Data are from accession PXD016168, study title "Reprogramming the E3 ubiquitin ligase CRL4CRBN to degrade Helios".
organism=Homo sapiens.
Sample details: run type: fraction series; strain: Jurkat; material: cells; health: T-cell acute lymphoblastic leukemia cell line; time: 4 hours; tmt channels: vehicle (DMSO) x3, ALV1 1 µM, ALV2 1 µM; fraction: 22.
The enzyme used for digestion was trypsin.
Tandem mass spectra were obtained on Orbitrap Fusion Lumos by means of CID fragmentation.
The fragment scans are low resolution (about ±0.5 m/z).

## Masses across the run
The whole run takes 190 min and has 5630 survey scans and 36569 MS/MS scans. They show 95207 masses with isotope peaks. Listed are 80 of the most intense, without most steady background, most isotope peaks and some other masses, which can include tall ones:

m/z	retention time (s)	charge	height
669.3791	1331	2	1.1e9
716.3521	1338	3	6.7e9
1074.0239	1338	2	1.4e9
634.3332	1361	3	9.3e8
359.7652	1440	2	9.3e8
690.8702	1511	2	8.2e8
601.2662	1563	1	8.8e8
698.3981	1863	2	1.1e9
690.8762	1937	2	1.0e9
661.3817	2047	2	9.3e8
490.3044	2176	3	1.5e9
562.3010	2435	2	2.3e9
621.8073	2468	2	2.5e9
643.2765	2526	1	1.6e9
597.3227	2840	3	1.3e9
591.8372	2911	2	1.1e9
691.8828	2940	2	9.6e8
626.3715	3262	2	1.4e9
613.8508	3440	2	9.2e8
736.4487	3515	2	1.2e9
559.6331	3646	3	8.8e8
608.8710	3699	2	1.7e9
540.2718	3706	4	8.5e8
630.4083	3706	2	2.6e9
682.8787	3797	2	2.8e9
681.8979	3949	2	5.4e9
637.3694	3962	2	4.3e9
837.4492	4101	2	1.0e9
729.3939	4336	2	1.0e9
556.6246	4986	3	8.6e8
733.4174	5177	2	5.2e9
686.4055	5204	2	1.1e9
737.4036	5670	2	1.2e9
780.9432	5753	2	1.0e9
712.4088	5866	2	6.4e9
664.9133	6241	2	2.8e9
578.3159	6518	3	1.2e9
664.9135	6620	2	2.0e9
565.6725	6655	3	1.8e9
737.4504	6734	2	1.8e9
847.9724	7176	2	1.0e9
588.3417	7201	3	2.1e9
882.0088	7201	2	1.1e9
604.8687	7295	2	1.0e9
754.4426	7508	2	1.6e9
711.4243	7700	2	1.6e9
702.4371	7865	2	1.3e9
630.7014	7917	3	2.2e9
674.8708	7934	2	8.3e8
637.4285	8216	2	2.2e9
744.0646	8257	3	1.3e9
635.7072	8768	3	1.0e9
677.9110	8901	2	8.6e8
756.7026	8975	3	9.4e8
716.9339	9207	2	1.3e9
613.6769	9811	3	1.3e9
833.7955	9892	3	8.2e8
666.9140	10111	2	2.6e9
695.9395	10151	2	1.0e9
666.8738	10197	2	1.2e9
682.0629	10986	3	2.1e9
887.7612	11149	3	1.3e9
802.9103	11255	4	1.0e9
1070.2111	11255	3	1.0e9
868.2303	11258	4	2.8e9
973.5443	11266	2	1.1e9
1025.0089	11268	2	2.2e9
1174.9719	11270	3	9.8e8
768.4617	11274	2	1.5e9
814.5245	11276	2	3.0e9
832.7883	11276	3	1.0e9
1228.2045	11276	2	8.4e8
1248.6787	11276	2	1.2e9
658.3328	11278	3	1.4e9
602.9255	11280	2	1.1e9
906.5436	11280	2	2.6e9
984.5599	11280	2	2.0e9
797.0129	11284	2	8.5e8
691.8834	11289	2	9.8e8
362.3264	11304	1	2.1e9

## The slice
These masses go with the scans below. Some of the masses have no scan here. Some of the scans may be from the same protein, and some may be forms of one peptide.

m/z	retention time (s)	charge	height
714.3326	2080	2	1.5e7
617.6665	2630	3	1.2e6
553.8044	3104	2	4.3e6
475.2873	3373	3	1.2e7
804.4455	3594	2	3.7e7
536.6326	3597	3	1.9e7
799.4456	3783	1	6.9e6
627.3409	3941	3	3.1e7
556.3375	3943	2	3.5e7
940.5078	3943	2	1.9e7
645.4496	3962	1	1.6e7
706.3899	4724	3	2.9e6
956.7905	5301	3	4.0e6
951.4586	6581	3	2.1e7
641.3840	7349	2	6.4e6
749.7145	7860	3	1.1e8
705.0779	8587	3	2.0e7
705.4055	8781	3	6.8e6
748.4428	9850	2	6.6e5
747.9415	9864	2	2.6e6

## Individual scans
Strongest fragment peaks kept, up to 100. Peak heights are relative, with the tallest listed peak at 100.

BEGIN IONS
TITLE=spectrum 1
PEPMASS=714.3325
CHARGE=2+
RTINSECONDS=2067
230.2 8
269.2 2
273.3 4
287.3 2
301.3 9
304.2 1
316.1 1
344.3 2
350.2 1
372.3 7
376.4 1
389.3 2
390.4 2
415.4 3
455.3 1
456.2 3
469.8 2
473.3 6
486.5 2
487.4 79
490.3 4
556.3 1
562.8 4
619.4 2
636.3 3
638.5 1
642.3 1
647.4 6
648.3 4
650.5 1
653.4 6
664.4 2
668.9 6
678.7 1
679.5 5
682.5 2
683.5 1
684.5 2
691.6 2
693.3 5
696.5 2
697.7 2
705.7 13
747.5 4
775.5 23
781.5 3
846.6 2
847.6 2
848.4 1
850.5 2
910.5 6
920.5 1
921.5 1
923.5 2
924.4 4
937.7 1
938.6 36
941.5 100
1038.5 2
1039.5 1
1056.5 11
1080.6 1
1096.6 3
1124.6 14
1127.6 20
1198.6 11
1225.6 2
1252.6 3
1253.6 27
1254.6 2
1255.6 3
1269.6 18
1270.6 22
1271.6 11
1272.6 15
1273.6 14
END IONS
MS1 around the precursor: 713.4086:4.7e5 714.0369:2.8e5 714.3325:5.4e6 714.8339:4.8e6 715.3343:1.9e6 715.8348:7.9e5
Hits:
1. (tmt)-AADC(cam)QYWER	0.99
Marked peaks:
| m/z | ion |
|---|---|
| 941.5 | y6 |
| 487.4 | b3 |
| 938.6 | b6 |
| 1253.6 | b8 |
| 775.5 | b5 |
| 1127.6 | y8 |
| 1124.6 | b7 |
| 705.7 | precursor-H2O++ |
| 1056.5 | y7 |
| 301.3 | b1 |
| 372.3 | b2 |
| 647.4 | b4 |
| 910.5 | a6 |
| 653.4 | y4 |
| 473.3 | y3-NH3 |
| 273.3 | a1 |
| 490.3 | y3 |
| 924.4 | y6-NH3 |
| 747.5 | a5 |
| 1096.6 | a7 |
| 636.3 | y4-NH3 |
| 781.5 | y5 |
| 344.3 | a2 |
| 1225.6 | a8 |
| 1254.6 | b8 isotope |
| 304.2 | y2 |

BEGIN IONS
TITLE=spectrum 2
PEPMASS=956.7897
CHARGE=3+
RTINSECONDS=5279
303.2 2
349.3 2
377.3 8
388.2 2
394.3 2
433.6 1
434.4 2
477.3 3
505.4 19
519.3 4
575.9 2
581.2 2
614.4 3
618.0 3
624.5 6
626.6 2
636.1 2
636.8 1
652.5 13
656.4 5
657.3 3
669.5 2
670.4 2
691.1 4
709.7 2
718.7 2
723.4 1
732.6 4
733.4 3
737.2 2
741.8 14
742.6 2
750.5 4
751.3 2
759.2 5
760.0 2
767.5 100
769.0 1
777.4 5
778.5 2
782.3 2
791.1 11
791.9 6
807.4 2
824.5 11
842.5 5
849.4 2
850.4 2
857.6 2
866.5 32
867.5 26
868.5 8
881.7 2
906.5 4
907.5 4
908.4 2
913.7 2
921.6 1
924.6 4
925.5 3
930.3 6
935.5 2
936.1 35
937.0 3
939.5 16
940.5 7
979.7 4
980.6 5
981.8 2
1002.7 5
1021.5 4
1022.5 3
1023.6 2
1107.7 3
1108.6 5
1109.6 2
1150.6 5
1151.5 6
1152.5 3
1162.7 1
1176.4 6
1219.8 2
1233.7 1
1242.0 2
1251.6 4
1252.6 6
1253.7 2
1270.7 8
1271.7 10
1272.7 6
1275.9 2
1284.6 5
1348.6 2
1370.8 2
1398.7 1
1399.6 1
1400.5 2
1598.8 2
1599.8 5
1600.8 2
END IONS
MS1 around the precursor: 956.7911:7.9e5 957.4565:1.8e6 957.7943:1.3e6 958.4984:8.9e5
Hits:
1. (tmt)-SAPEYEDETM(ox)TVYQIPIHSEQR	0.99
Marked peaks:
| m/z | ion |
|---|---|
| 936.1 | b14-H2O++ |
| 866.5 | y7 |
| 791.1 | b12-H2O++ |
| 1270.7 | y10 |
| 1252.6 | y10-H2O |
| 777.4 | b5 |
| 1150.6 | b8 |
| 656.4 | y5 |
| 1251.6 | b9 |
| 906.5 | b6 |
| 924.6 | y15++ |
| 519.3 | y4 |
| 750.5 | b11++ |
| 979.7 | y8 |
| 1021.5 | b7 |
| 1107.7 | y9 |
| 614.4 | b4 |
| 1022.5 | b7 isotope |
| 1598.8 | b12 |
| 388.2 | b2 |
| 778.5 | b5 isotope |
| 849.4 | y7-NH3 |
| 303.2 | y2 |

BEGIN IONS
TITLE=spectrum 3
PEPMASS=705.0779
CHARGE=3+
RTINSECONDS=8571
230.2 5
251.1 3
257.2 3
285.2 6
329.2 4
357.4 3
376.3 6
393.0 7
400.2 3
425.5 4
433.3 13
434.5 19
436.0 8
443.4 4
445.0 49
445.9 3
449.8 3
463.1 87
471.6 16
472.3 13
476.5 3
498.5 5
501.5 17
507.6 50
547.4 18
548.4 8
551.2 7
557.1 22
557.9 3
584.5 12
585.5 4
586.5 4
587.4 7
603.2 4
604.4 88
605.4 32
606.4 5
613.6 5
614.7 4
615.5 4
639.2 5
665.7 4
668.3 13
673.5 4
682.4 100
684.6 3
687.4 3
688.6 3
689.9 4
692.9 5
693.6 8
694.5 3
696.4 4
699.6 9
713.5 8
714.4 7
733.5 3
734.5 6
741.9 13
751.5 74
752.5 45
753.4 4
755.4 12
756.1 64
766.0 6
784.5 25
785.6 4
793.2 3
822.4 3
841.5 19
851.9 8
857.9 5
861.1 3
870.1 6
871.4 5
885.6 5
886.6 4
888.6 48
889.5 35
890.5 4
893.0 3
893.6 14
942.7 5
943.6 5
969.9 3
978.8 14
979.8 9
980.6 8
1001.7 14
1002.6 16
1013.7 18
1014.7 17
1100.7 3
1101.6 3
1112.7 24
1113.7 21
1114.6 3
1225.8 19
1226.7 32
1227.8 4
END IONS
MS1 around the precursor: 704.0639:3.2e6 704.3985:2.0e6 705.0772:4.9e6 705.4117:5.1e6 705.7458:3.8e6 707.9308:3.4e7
Hits:
1. (tmt)-VAAIEATGAVIHFGNGK(tmt)	0.99
Marked peaks:
| m/z | ion |
|---|---|
| 682.4 | b12++ |
| 604.4 | y4 |
| 463.1 | b8-H2O++ |
| 751.5 | y5 |
| 507.6 | b9++ |
| 445.0 | y6++ |
| 888.6 | y6 |
| 752.5 | y5 isotope |
| 889.5 | y6 isotope |
| 605.4 | y4 isotope |
| 784.5 | b6 |
| 1112.7 | b10 |
| 557.1 | b10++ |
| 1113.7 | b10 isotope |
| 1225.8 | b11 |
| 547.4 | y3 |
| 1013.7 | b9 |
| 501.5 | y7++ |
| 1001.7 | y7 |
| 433.3 | y2 |
| 584.5 | b4 |
| 755.4 | b13++ |
| 713.5 | b5 |
| 548.4 | y3 isotope |
| 587.4 | y4-NH3 |
| 734.5 | y5-NH3 |
| 376.3 | y1 |
| 942.7 | b8 |
| 885.6 | b7 |
| 585.5 | b4 isotope |
| 785.6 | b6 isotope |
| 733.5 | y5-H2O |
| 1100.7 | y8 |
| 400.2 | b2 |
| 1101.6 | y8 isotope |

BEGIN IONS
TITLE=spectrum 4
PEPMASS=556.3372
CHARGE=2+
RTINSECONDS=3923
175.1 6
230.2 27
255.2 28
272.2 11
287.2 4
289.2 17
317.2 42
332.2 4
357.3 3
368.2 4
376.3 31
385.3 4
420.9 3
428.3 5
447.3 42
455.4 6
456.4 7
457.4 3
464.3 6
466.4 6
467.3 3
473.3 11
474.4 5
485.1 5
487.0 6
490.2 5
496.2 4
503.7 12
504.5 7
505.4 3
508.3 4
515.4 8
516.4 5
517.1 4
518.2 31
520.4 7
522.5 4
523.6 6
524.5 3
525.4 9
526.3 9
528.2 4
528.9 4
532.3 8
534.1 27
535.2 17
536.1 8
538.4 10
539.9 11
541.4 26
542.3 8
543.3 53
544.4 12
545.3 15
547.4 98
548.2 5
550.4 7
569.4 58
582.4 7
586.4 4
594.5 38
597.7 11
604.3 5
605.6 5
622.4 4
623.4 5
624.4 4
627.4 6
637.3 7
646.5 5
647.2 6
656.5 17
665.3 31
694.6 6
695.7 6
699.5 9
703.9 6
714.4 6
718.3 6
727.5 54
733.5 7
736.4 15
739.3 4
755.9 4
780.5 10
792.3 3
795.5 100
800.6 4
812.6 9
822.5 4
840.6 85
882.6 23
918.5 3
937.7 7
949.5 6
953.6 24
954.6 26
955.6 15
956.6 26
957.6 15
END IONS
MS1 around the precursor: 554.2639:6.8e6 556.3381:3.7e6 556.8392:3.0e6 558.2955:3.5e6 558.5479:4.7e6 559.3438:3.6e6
Hits:
1. (tmt)-SPELALPR	0.99
Marked peaks:
| m/z | ion |
|---|---|
| 795.5 | y7 |
| 547.4 | precursor-H2O++ |
| 840.6 | b6 |
| 569.4 | y5 |
| 727.5 | b5 |
| 543.3 | b3 |
| 317.2 | b1 |
| 255.2 | y2-NH3 |
| 656.5 | b4 |
| 289.2 | a1 |
| 544.4 | b3 isotope |
| 272.2 | y2 |
| 526.3 | b3-NH3 |
| 699.5 | a5 |
| 525.4 | b3-H2O |
| 515.4 | a3 |
| 456.4 | y4 |
| 937.7 | b7 |
| 175.1 | y1 |
| 385.3 | y3 |
| 822.5 | b6-H2O |

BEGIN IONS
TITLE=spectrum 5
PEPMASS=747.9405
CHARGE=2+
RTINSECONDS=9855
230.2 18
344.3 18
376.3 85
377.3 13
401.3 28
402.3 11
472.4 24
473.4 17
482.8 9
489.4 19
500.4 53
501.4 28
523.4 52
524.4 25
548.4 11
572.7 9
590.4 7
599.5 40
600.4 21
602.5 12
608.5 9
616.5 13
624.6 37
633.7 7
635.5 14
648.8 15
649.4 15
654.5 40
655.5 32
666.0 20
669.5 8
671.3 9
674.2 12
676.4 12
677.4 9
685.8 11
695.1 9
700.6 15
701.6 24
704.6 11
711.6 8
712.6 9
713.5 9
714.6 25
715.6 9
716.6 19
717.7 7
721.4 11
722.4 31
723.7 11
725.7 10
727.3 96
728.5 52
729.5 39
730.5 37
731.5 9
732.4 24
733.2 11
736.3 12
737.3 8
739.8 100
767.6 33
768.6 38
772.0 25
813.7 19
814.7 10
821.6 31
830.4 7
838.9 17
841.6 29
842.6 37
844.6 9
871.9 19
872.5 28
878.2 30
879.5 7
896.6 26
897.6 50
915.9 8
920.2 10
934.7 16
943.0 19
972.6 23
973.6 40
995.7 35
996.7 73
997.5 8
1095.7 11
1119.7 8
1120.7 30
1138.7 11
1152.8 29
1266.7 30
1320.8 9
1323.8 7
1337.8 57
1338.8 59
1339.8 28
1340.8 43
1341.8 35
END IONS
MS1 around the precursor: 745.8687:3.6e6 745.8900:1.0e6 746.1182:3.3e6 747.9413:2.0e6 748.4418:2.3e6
Hits:
1. (tmt)-NGVVELMFK(tmt)	0.99
Marked peaks:
| m/z | ion |
|---|---|
| 376.3 | y1 |
| 500.4 | b3 |
| 523.4 | y2 |
| 654.5 | y3 |
| 599.5 | b4 |
| 995.7 | y6 |
| 767.6 | y4 |
| 841.6 | b6 |
| 401.3 | b2 |
| 896.6 | y5 |
| 472.4 | a3 |
| 972.6 | b7 |
| 600.4 | b4 isotope |
| 344.3 | b1 |
| 377.3 | y1 isotope |
| 402.3 | b2 isotope |
| 1119.7 | b8 |
| 711.6 | b5-NH3 |
| 879.5 | y5-NH3 |

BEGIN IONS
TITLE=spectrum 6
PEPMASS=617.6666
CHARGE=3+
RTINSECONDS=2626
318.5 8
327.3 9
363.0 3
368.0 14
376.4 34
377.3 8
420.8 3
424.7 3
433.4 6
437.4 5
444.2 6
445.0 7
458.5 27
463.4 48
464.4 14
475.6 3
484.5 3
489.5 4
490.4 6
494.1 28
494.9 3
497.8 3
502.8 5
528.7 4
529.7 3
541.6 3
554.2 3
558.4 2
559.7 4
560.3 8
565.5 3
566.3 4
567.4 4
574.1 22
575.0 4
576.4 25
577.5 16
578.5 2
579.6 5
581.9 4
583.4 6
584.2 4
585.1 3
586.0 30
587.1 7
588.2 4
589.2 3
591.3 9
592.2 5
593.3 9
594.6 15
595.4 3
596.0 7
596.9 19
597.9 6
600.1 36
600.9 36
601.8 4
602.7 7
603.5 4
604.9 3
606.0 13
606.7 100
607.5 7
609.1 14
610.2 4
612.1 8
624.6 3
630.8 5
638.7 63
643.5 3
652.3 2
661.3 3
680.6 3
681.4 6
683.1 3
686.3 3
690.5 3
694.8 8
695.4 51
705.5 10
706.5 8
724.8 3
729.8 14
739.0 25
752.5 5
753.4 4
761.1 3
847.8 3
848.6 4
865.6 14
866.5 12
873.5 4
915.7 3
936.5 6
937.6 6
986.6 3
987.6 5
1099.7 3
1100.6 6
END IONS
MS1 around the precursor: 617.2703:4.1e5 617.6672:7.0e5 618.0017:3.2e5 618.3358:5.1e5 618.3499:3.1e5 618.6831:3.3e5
Hits:
1. (tmt)-AGAHSVYAC(cam)ELSK(tmt)	0.99
Marked peaks:
| m/z | ion |
|---|---|
| 638.7 | b10++ |
| 463.4 | y2 |
| 600.1 | y8++ |
| 376.4 | y1 |
| 494.1 | b8++ |
| 458.5 | b7++ |
| 576.4 | y3 |
| 574.1 | b9++ |
| 865.6 | y5 |
| 368.0 | b6-H2O++ |
| 464.4 | y2 isotope |
| 705.5 | y4 |
| 327.3 | b5++ |
| 377.3 | y1 isotope |
| 936.5 | y6 |
| 752.5 | b6 |
| 1099.7 | y7 |
| 986.6 | b8 |
| 558.4 | y3-H2O |

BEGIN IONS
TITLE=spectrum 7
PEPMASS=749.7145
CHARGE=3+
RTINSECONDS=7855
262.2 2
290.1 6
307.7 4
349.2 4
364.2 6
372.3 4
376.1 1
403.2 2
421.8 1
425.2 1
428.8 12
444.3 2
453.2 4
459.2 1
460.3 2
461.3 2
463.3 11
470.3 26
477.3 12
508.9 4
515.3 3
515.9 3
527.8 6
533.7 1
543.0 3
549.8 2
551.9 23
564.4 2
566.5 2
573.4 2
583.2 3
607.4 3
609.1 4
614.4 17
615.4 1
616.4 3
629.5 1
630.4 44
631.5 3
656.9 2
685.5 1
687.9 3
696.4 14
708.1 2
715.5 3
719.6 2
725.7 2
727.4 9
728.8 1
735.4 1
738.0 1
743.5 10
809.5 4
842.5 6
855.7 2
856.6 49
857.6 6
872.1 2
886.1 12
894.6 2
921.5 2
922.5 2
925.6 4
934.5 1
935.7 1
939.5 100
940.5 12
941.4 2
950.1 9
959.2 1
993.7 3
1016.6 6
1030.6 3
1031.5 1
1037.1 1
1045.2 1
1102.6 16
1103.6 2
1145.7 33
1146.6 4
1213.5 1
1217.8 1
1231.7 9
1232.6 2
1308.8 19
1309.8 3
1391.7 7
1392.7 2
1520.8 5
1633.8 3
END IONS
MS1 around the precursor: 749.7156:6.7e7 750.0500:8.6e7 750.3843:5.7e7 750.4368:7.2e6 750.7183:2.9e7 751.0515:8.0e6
Hits:
1. (tmt)-TLADIIC(cam)EYPDIHQSSR	0.99
Marked peaks:
| m/z | ion |
|---|---|
| 939.5 | y8 |
| 856.6 | b6 |
| 630.4 | b4 |
| 1145.7 | b8 |
| 470.3 | y8++ |
| 551.9 | y9++ |
| 1308.8 | b9 |
| 614.4 | y5 |
| 1102.6 | y9 |
| 696.4 | y11++ |
| 477.3 | y4 |
| 940.5 | y8 isotope |
| 886.1 | b13++ |
| 428.8 | b6++ |
| 743.5 | b5 |
| 727.4 | y6 |
| 950.1 | b14++ or y16-H2O++ |
| 1231.7 | y10 |
| 1391.7 | y11 |
| 842.5 | y7 |
| 1016.6 | b7 |
| 364.2 | y6++ |
| 857.6 | b6 isotope |
| 1520.8 | b11 |
| 349.2 | y3 |
| 1146.6 | b8 isotope |
| 307.7 | y5++ |
| 809.5 | y13++ |
| 715.5 | a5 |
| 607.4 | y10-H2O++ |
| 1309.8 | b9 isotope |
| 993.7 | b15++ |
| 631.5 | b4 isotope |
| 1633.8 | b12 |
| 515.3 | b3 |
| 616.4 | y10++ |
| 543.0 | y9-H2O++ |
| 1392.7 | y11 isotope |
| 461.3 | y8-H2O++ |
| 922.5 | y8-NH3 |
| 1232.6 | y10 isotope |
| 1103.6 | y9 isotope |
| 615.4 | y5 isotope |

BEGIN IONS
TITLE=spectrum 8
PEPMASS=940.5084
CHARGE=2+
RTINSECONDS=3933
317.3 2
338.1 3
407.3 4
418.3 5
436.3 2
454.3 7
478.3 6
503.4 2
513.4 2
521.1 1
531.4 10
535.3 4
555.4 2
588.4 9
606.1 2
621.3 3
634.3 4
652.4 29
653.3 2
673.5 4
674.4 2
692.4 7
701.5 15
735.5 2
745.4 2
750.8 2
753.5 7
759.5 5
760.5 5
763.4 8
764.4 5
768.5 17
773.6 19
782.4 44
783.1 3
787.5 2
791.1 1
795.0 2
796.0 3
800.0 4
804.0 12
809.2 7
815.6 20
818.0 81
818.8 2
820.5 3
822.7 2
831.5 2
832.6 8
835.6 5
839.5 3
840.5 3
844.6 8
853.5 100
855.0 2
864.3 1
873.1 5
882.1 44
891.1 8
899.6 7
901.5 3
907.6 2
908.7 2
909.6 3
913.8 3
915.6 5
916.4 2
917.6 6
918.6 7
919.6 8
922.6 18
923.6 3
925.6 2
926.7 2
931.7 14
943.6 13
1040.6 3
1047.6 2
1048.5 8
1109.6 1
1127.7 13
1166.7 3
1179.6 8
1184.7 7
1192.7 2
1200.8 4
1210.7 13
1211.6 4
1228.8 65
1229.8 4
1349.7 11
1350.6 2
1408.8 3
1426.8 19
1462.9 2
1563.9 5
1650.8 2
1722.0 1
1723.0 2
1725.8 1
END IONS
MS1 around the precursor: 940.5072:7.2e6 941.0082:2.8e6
Hits:
1. (tmt)-STIGLNQPSTPTHAAGV	0.99
Marked peaks:
| m/z | ion |
|---|---|
| 853.5 | b15++ |
| 818.0 | b14++ |
| 1228.8 | b10 |
| 882.1 | b16++ |
| 782.4 | y16++ |
| 652.4 | y7 |
| 815.6 | b6 |
| 773.6 | y16-H2O++ or b13-H2O++ |
| 1426.8 | b12 |
| 701.5 | b5 |
| 931.7 | precursor-H2O++ |
| 1210.7 | b10-H2O |
| 943.6 | b7 |
| 1127.7 | b9 |
| 1349.7 | y14 |
| 531.4 | b3 |
| 588.4 | b4 |
| 1179.6 | y12 |
| 1048.5 | y11-NH3 |
| 919.6 | y10-H2O |
| 454.3 | y5 |
| 753.5 | y8 |
| 915.6 | a7 |
| 418.3 | b2 |
| 1200.8 | a10 |
| 634.3 | y7-H2O |
| 673.5 | a5 |
| 1229.8 | b10 isotope |
| 840.5 | y9 |
| 1040.6 | b8 |
| 1408.8 | b12-H2O |
| 1047.6 | y11-H2O |
| 787.5 | a6 |
| 503.4 | a3 |
| 735.5 | y8-H2O |
| 925.6 | b7-H2O |
| 513.4 | b3-H2O |
| 1350.6 | y14 isotope |
| 555.4 | y6 |
| 436.3 | y5-H2O |
| 653.3 | y7 isotope |

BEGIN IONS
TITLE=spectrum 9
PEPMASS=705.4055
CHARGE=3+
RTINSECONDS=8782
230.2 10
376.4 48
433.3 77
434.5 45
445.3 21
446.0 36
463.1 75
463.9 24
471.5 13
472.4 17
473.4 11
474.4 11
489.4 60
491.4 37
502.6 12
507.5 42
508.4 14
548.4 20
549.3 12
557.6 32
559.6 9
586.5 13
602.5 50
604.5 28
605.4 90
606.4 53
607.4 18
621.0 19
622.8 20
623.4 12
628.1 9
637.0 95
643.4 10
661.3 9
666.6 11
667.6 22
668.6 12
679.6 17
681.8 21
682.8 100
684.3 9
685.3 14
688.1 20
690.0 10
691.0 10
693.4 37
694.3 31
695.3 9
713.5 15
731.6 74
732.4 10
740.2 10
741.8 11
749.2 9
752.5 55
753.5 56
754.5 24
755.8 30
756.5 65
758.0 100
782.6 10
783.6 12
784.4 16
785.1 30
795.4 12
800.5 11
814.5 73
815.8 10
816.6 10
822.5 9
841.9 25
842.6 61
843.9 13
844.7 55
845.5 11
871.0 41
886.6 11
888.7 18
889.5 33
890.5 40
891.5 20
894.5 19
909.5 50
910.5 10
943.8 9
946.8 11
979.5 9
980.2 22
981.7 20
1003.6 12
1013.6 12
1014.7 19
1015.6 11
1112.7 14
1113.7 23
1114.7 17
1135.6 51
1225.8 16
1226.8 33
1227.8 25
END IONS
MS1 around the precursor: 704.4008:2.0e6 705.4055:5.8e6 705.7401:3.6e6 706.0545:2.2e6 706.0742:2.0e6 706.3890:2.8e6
Relative to scan 3, this peptide measures about 0.98 Da heavier. The peaks in common include scan 3's b6, b9, b9++, b10, b11, b13++, y1 and y2.
Hits:
1. (tmt)-VAAIEATGAVIHFGN(deam)GK(tmt)	0.98
Marked peaks:
| m/z | ion |
|---|---|
| 605.4 | y4 |
| 433.3 | y2 |
| 463.1 | b8-H2O++ |
| 752.5 | y5 |
| 376.4 | y1 |
| 507.5 | b9++ |
| 889.5 | y6 |
| 755.8 | b13++ |
| 548.4 | y3 |
| 784.4 | b6 |
| 1225.8 | b11 |
| 713.5 | b5 |
| 1112.7 | b10 |
| 1013.6 | b9 |
| 822.5 | y14++ |

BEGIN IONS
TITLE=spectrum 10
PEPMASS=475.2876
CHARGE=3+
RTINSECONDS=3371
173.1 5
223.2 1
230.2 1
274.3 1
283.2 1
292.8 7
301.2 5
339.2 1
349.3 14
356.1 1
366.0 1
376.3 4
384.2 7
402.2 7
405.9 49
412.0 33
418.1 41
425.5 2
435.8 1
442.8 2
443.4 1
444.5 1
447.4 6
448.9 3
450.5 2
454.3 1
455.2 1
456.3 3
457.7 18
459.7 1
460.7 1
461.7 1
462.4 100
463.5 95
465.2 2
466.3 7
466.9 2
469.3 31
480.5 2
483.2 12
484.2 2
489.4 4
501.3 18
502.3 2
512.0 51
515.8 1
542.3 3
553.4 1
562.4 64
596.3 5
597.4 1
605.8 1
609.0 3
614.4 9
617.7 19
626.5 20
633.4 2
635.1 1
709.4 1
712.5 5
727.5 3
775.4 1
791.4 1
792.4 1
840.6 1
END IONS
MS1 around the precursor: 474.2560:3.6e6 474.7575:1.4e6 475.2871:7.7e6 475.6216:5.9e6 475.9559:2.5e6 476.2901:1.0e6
Hits:
1. GDQTVLILHAK(tmt)	0.99
Marked peaks:
| m/z | ion |
|---|---|
| 462.4 | y6++ |
| 562.4 | y8++ |
| 512.0 | y7++ |
| 405.9 | y5++ |
| 418.1 | y9+++ |
| 412.0 | b8-H2O++ or y9-H2O+++ |
| 469.3 | precursor-H2O+++ |
| 626.5 | y9++ |
| 617.7 | y9-H2O++ |
| 501.3 | b5 |
| 349.3 | y4++ |
| 483.2 | b5-H2O |
| 614.4 | b6 |
| 292.8 | y3++ |
| 402.2 | b4 |
| 384.2 | b4-H2O |
| 447.4 | y2 |
| 301.2 | b3 |
| 596.3 | b6-H2O |
| 173.1 | b2 |
| 376.3 | y1 |
| 489.4 | b9++ |
| 727.5 | b7 |
| 502.3 | b5 isotope |
| 484.2 | b5-H2O isotope |
| 597.4 | b6-H2O isotope |

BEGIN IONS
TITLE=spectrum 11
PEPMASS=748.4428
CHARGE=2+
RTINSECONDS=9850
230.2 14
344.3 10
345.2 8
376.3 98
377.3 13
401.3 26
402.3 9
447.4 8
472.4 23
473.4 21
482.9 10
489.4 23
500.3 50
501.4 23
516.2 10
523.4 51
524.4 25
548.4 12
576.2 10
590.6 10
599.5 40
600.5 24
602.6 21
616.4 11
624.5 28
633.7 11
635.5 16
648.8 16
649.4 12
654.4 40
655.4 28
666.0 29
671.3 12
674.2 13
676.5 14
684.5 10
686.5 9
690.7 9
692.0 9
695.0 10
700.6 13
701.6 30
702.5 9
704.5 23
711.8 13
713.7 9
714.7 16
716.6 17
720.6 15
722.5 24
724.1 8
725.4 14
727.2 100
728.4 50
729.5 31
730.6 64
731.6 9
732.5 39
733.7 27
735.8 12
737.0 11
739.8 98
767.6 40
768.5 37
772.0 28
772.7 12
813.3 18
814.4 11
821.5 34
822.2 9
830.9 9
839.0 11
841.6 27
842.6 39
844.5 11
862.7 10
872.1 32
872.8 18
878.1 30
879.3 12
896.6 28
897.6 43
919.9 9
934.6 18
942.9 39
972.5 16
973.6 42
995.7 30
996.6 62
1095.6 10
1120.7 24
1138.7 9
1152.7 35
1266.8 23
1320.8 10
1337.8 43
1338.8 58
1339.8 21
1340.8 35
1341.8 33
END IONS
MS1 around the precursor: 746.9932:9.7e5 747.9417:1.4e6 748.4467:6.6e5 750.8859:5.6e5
Hits:
1. (tmt)-NGVVELMFK(tmt) via the M+1 peak	0.99
Marked peaks:
| m/z | ion |
|---|---|
| 376.3 | y1 |
| 523.4 | y2 |
| 500.3 | b3 |
| 654.4 | y3 |
| 767.6 | y4 |
| 599.5 | b4 |
| 995.7 | y6 |
| 896.6 | y5 |
| 841.6 | b6 |
| 401.3 | b2 |
| 472.4 | a3 |
| 972.5 | b7 |
| 377.3 | y1 isotope |
| 344.3 | b1 |
| 402.3 | b2 isotope |

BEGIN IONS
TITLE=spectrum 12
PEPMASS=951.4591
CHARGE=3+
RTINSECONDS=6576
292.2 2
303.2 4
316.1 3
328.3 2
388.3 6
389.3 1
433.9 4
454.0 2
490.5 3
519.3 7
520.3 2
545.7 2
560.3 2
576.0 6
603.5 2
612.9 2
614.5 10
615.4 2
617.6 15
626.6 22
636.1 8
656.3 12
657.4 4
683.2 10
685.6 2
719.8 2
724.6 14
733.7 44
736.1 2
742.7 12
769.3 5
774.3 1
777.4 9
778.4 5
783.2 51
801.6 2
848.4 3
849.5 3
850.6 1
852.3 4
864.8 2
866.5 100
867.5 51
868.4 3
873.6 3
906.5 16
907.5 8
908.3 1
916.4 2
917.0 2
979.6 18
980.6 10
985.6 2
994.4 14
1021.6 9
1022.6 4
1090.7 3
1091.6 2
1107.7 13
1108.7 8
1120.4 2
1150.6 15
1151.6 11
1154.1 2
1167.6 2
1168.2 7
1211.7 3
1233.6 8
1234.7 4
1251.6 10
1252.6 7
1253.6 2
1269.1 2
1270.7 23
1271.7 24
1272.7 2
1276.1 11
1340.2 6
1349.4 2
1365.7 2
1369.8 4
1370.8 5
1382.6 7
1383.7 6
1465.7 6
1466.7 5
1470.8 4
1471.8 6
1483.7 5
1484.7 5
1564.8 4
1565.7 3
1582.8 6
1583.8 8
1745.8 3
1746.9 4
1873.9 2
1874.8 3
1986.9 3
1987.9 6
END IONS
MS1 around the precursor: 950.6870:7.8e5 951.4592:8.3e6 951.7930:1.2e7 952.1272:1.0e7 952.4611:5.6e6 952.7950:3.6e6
Against scan 2, the neutral mass is about 15.99 Da lighter. Recurring here: scan 2's b9, y2, y4, y5, y7, y8, y9 and y10. Shifted by that mass, divided by the ion's charge: that scan's b11++ to 742.7, b12 to 1582.8.
Hits:
1. (tmt)-SAPEYEDETMTVYQIPIHSEQR	0.99
Marked peaks:
| m/z | ion |
|---|---|
| 866.5 | y7 |
| 867.5 | y7 isotope |
| 783.2 | b12-H2O++ |
| 733.7 | b11-H2O++ |
| 1270.7 | y10 |
| 626.6 | b9++ |
| 979.6 | y8 |
| 906.5 | b6 |
| 1150.6 | b8 |
| 994.4 | b15++ |
| 1107.7 | y9 |
| 742.7 | b11++ |
| 656.3 | y5 |
| 1151.6 | b8 isotope |
| 980.6 | y8 isotope |
| 614.5 | b4 |
| 1251.6 | b9 |
| 777.4 | b5 |
| 1021.6 | b7 |
| 636.1 | y10++ |
| 907.5 | b6 isotope |
| 1108.7 | y9 isotope |
| 519.3 | y4 |
| 1382.6 | b10 |
| 1582.8 | b12 |
| 1383.7 | b10 isotope |
| 1465.7 | b11-H2O |
| 388.3 | b2 |
| 1466.7 | b11-H2O isotope |
| 778.4 | b5 isotope |
| 1484.7 | b11 isotope |
| 1483.7 | b11 |
| 1370.8 | y11 isotope |
| 1369.8 | y11 |
| 303.2 | y2 |
| 852.3 | y14++ |
| 1022.6 | b7 isotope |
| 433.9 | y7++ |
| 1470.8 | y12 |
| 1564.8 | b12-H2O |
| 657.4 | y5 isotope |
| 873.6 | b13++ |
| 1565.7 | b12-H2O isotope |
| 1986.9 | b15 |
| 1745.8 | b13 |
| 849.5 | y7-NH3 |
| 615.4 | b4 isotope |
| 801.6 | y13++ |
| 736.1 | y12++ |
| 520.3 | y4 isotope |
| 1873.9 | b14 |
| 389.3 | b2 isotope |
| 850.6 | y7-NH3 isotope |

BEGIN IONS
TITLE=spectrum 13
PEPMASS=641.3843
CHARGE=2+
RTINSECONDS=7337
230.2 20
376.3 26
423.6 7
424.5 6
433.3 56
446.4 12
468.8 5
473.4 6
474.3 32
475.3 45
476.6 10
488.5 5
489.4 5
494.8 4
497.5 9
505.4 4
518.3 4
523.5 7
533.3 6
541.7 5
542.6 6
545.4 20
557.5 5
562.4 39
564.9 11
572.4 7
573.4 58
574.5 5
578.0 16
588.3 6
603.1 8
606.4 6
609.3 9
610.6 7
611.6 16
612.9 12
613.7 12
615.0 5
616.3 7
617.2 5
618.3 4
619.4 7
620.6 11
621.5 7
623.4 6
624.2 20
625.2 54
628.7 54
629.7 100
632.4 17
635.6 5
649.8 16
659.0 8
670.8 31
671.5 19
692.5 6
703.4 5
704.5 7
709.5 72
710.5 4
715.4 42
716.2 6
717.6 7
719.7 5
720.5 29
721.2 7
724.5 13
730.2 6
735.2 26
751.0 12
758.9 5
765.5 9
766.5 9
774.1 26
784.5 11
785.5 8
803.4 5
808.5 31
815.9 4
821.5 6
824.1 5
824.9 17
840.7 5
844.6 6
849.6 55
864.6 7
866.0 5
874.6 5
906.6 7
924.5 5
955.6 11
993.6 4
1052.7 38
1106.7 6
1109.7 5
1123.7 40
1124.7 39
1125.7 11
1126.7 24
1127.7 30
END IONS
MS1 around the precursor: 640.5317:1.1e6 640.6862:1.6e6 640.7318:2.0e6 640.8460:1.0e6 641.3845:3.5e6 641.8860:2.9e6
Hits:
1. (tmt)-PFVFEGK(tmt)	0.99
Marked peaks:
| m/z | ion |
|---|---|
| 709.5 | y4 |
| 573.4 | b3 |
| 433.3 | y2 |
| 849.6 | b5 |
| 562.4 | y3 |
| 474.3 | b2 |
| 808.5 | y5 |
| 720.5 | b4 |
| 376.3 | y1 |
| 545.4 | a3 or y3-NH3 |
| 632.4 | precursor-H2O++ |
| 446.4 | a2 |
| 955.6 | y6 |
| 906.6 | b6 |
| 821.5 | a5 |
| 574.5 | b3 isotope |
| 710.5 | y4 isotope |

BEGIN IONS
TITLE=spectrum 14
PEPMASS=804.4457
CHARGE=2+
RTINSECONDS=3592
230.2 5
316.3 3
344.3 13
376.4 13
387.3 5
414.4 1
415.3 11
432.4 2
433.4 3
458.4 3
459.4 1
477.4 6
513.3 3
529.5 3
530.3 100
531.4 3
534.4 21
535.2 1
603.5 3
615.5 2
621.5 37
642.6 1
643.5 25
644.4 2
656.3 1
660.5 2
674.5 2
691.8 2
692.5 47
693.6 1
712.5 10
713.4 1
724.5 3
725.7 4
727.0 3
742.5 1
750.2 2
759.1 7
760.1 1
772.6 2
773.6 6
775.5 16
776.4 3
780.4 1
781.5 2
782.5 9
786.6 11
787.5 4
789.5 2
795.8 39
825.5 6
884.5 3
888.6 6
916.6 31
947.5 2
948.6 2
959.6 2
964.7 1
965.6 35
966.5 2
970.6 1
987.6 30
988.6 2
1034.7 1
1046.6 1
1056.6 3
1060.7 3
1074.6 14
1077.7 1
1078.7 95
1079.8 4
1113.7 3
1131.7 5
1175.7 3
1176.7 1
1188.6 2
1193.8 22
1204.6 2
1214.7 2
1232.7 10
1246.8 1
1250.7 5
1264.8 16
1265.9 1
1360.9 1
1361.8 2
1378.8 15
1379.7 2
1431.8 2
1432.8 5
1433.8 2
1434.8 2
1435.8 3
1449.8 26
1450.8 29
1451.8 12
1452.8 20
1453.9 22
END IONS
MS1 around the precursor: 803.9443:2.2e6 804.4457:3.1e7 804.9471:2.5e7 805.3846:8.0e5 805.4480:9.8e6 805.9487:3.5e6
Hits:
1. (tmt)-NADLC(cam)IASGTK(tmt)	0.99
Marked peaks:
| m/z | ion |
|---|---|
| 530.3 | b3 |
| 1078.7 | y8 |
| 692.5 | y5 |
| 795.8 | precursor-H2O++ |
| 621.5 | y4 |
| 965.6 | y7 |
| 916.6 | b6 |
| 987.6 | b7 |
| 643.5 | b4 |
| 1193.8 | y9 |
| 534.4 | y3 |
| 1264.8 | y10 |
| 775.5 | a5 |
| 1074.6 | b8 |
| 344.3 | b1 |
| 376.4 | y1 |
| 786.6 | b5-NH3 |
| 415.3 | b2 |
| 1232.7 | b10 |
| 888.6 | a6 |
| 477.4 | y2 |
| 387.3 | a2 |
| 1131.7 | b9 |
| 787.5 | b5-NH3 isotope |
| 1079.8 | y8 isotope |
| 1175.7 | y9-H2O |
| 513.3 | b3-NH3 |
| 1056.6 | b8-H2O |
| 1060.7 | y8-H2O |
| 316.3 | a1 |
| 1113.7 | b9-H2O |
| 603.5 | y4-H2O |
| 531.4 | b3 isotope |
| 674.5 | y5-H2O |
| 615.5 | a4 |
| 1214.7 | b10-H2O |
| 988.6 | b7 isotope |
| 644.4 | b4 isotope |
| 966.5 | y7 isotope |
| 1265.9 | y10 isotope |
| 693.6 | y5 isotope |

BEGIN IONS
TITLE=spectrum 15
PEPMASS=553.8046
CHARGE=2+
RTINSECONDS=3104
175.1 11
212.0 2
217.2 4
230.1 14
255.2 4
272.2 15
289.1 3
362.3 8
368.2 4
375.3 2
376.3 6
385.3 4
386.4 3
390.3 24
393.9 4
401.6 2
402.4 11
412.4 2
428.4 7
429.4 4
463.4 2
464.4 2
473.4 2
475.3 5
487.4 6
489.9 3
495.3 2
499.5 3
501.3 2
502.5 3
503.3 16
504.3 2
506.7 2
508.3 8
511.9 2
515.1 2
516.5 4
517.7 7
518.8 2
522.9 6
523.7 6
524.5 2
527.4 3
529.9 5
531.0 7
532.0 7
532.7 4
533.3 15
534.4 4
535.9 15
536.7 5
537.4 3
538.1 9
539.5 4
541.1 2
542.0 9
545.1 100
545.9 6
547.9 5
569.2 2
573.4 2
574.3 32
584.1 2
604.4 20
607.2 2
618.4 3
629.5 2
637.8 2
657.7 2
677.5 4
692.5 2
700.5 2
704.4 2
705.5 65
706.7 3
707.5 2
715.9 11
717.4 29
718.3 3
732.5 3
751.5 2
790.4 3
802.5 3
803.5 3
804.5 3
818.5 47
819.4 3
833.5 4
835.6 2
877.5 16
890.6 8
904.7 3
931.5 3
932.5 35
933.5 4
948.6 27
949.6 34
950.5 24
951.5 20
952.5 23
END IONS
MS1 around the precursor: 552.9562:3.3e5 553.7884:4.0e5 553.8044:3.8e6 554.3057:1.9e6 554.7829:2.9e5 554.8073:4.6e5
Hits:
1. (tmt)-C(cam)LAMINR	0.99
Marked peaks:
| m/z | ion |
|---|---|
| 545.1 | precursor-H2O++ |
| 705.5 | b4 |
| 818.5 | b5 |
| 932.5 | b6 |
| 574.3 | b3 |
| 717.4 | y6 |
| 390.3 | b1 |
| 604.4 | y5 |
| 503.3 | b2 |
| 533.3 | y4 |
| 272.2 | y2-NH3 |
| 175.1 | y1 |
| 402.4 | y3 |
| 362.3 | a1 |
| 475.3 | a2 |
| 534.4 | y4 isotope |
| 933.5 | b6 isotope |
| 819.4 | b5 isotope |
| 718.3 | y6 isotope |
| 289.1 | y2 |
| 504.3 | b2 isotope |

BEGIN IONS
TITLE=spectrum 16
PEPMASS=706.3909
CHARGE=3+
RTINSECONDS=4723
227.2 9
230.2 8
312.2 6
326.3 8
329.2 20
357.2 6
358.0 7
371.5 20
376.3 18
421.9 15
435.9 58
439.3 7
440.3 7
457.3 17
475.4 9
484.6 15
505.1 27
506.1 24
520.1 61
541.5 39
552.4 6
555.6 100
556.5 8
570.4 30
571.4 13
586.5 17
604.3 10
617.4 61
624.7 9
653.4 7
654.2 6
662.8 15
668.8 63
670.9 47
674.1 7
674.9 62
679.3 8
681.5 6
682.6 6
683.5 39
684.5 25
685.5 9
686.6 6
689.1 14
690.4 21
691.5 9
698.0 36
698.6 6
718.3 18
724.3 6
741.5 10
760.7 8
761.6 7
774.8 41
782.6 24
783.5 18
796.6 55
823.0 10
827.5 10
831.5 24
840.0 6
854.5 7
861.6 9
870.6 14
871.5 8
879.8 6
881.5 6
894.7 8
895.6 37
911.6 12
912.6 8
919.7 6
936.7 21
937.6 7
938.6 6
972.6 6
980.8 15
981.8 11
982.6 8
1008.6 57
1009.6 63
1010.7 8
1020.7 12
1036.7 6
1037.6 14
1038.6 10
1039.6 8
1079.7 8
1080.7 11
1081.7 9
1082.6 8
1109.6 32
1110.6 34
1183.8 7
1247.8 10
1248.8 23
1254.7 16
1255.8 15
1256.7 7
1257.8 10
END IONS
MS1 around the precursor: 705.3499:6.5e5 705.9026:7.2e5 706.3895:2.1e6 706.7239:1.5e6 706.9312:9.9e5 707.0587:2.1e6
Hits:
1. (tmt)-REPEEPAAPEVLLQPGR	0.99
Marked peaks:
| m/z | ion |
|---|---|
| 555.6 | b8++ |
| 668.8 | b10++ |
| 520.1 | b7++ |
| 435.9 | b5++ |
| 1008.6 | y9 |
| 774.8 | b12++ |
| 683.5 | y6 |
| 1109.6 | b8 |
| 570.4 | y5 |
| 505.1 | y9++ |
| 782.6 | y7 |
| 371.5 | b4++ |
| 329.2 | y3 |
| 457.3 | y4 |
| 484.6 | b6++ |
| 689.1 | y13++ |
| 870.6 | b5 |
| 571.4 | y5 isotope |
| 911.6 | y8 |
| 1247.8 | y12 |
| 741.5 | b4 |
| 624.7 | y12++ |
| 912.6 | y8 isotope |
| 1079.7 | y10 |
| 871.5 | b5 isotope |
| 439.3 | y4-H2O |
| 312.2 | y3-NH3 |
| 552.4 | y5-H2O |

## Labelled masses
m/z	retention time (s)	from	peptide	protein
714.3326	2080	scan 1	(tmt)-AADC(cam)QYWER	PSMB8
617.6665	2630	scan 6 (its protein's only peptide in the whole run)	(tmt)-AGAHSVYAC(cam)ELSK(tmt)	PRMT9 (rests on one peptide)
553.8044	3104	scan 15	(tmt)-C(cam)LAMINR	ELP2
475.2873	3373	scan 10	GDQTVLILHAK(tmt)	RBPJ
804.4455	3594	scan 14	(tmt)-NADLC(cam)IASGTK(tmt)	RBPJ
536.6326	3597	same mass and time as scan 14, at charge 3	(tmt)-NADLC(cam)IASGTK(tmt)	RBPJ
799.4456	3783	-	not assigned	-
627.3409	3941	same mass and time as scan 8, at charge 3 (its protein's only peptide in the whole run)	(tmt)-STIGLNQPSTPTHAAGV	MAP2K1 (rests on one peptide)
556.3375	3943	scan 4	(tmt)-SPELALPR	PSMB8
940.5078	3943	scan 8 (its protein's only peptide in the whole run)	(tmt)-STIGLNQPSTPTHAAGV	MAP2K1 (rests on one peptide)
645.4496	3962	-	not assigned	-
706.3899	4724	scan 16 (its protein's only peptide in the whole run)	(tmt)-REPEEPAAPEVLLQPGR	DENND11 (rests on one peptide)
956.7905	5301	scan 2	(tmt)-SAPEYEDETM(ox)TVYQIPIHSEQR	ELAC2
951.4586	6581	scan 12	(tmt)-SAPEYEDETMTVYQIPIHSEQR	ELAC2
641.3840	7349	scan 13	(tmt)-PFVFEGK(tmt)	AGTPBP1
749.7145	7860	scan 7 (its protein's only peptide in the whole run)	(tmt)-TLADIIC(cam)EYPDIHQSSR	POLE2 (rests on one peptide)
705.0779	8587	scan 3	(tmt)-VAAIEATGAVIHFGNGK(tmt)	DNAAF5
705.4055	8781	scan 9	(tmt)-VAAIEATGAVIHFGN(deam)GK(tmt)	DNAAF5
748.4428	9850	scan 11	(tmt)-NGVVELMFK(tmt) via the M+1 peak	AGTPBP1
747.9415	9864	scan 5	(tmt)-NGVVELMFK(tmt)	AGTPBP1

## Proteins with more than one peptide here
- Scans 1 and 4: 2 peptides of Proteasome subunit beta type-8 (PSMB8, P28062). These scans cover residues 39-46 and 121-129 of its 276 residues.
- Scans 5, 11 and 13: 2 peptides of Cytosolic carboxypeptidase 1 (AGTPBP1, Q9UPW5). These scans cover residues 199-207 and 445-451 of its 1226 residues.
- Scans 10 and 14: 2 peptides of Recombining binding protein suppressor of hairless (RBPJ, Q06330). These scans cover residues 44-54 and 176-186 of its 500 residues.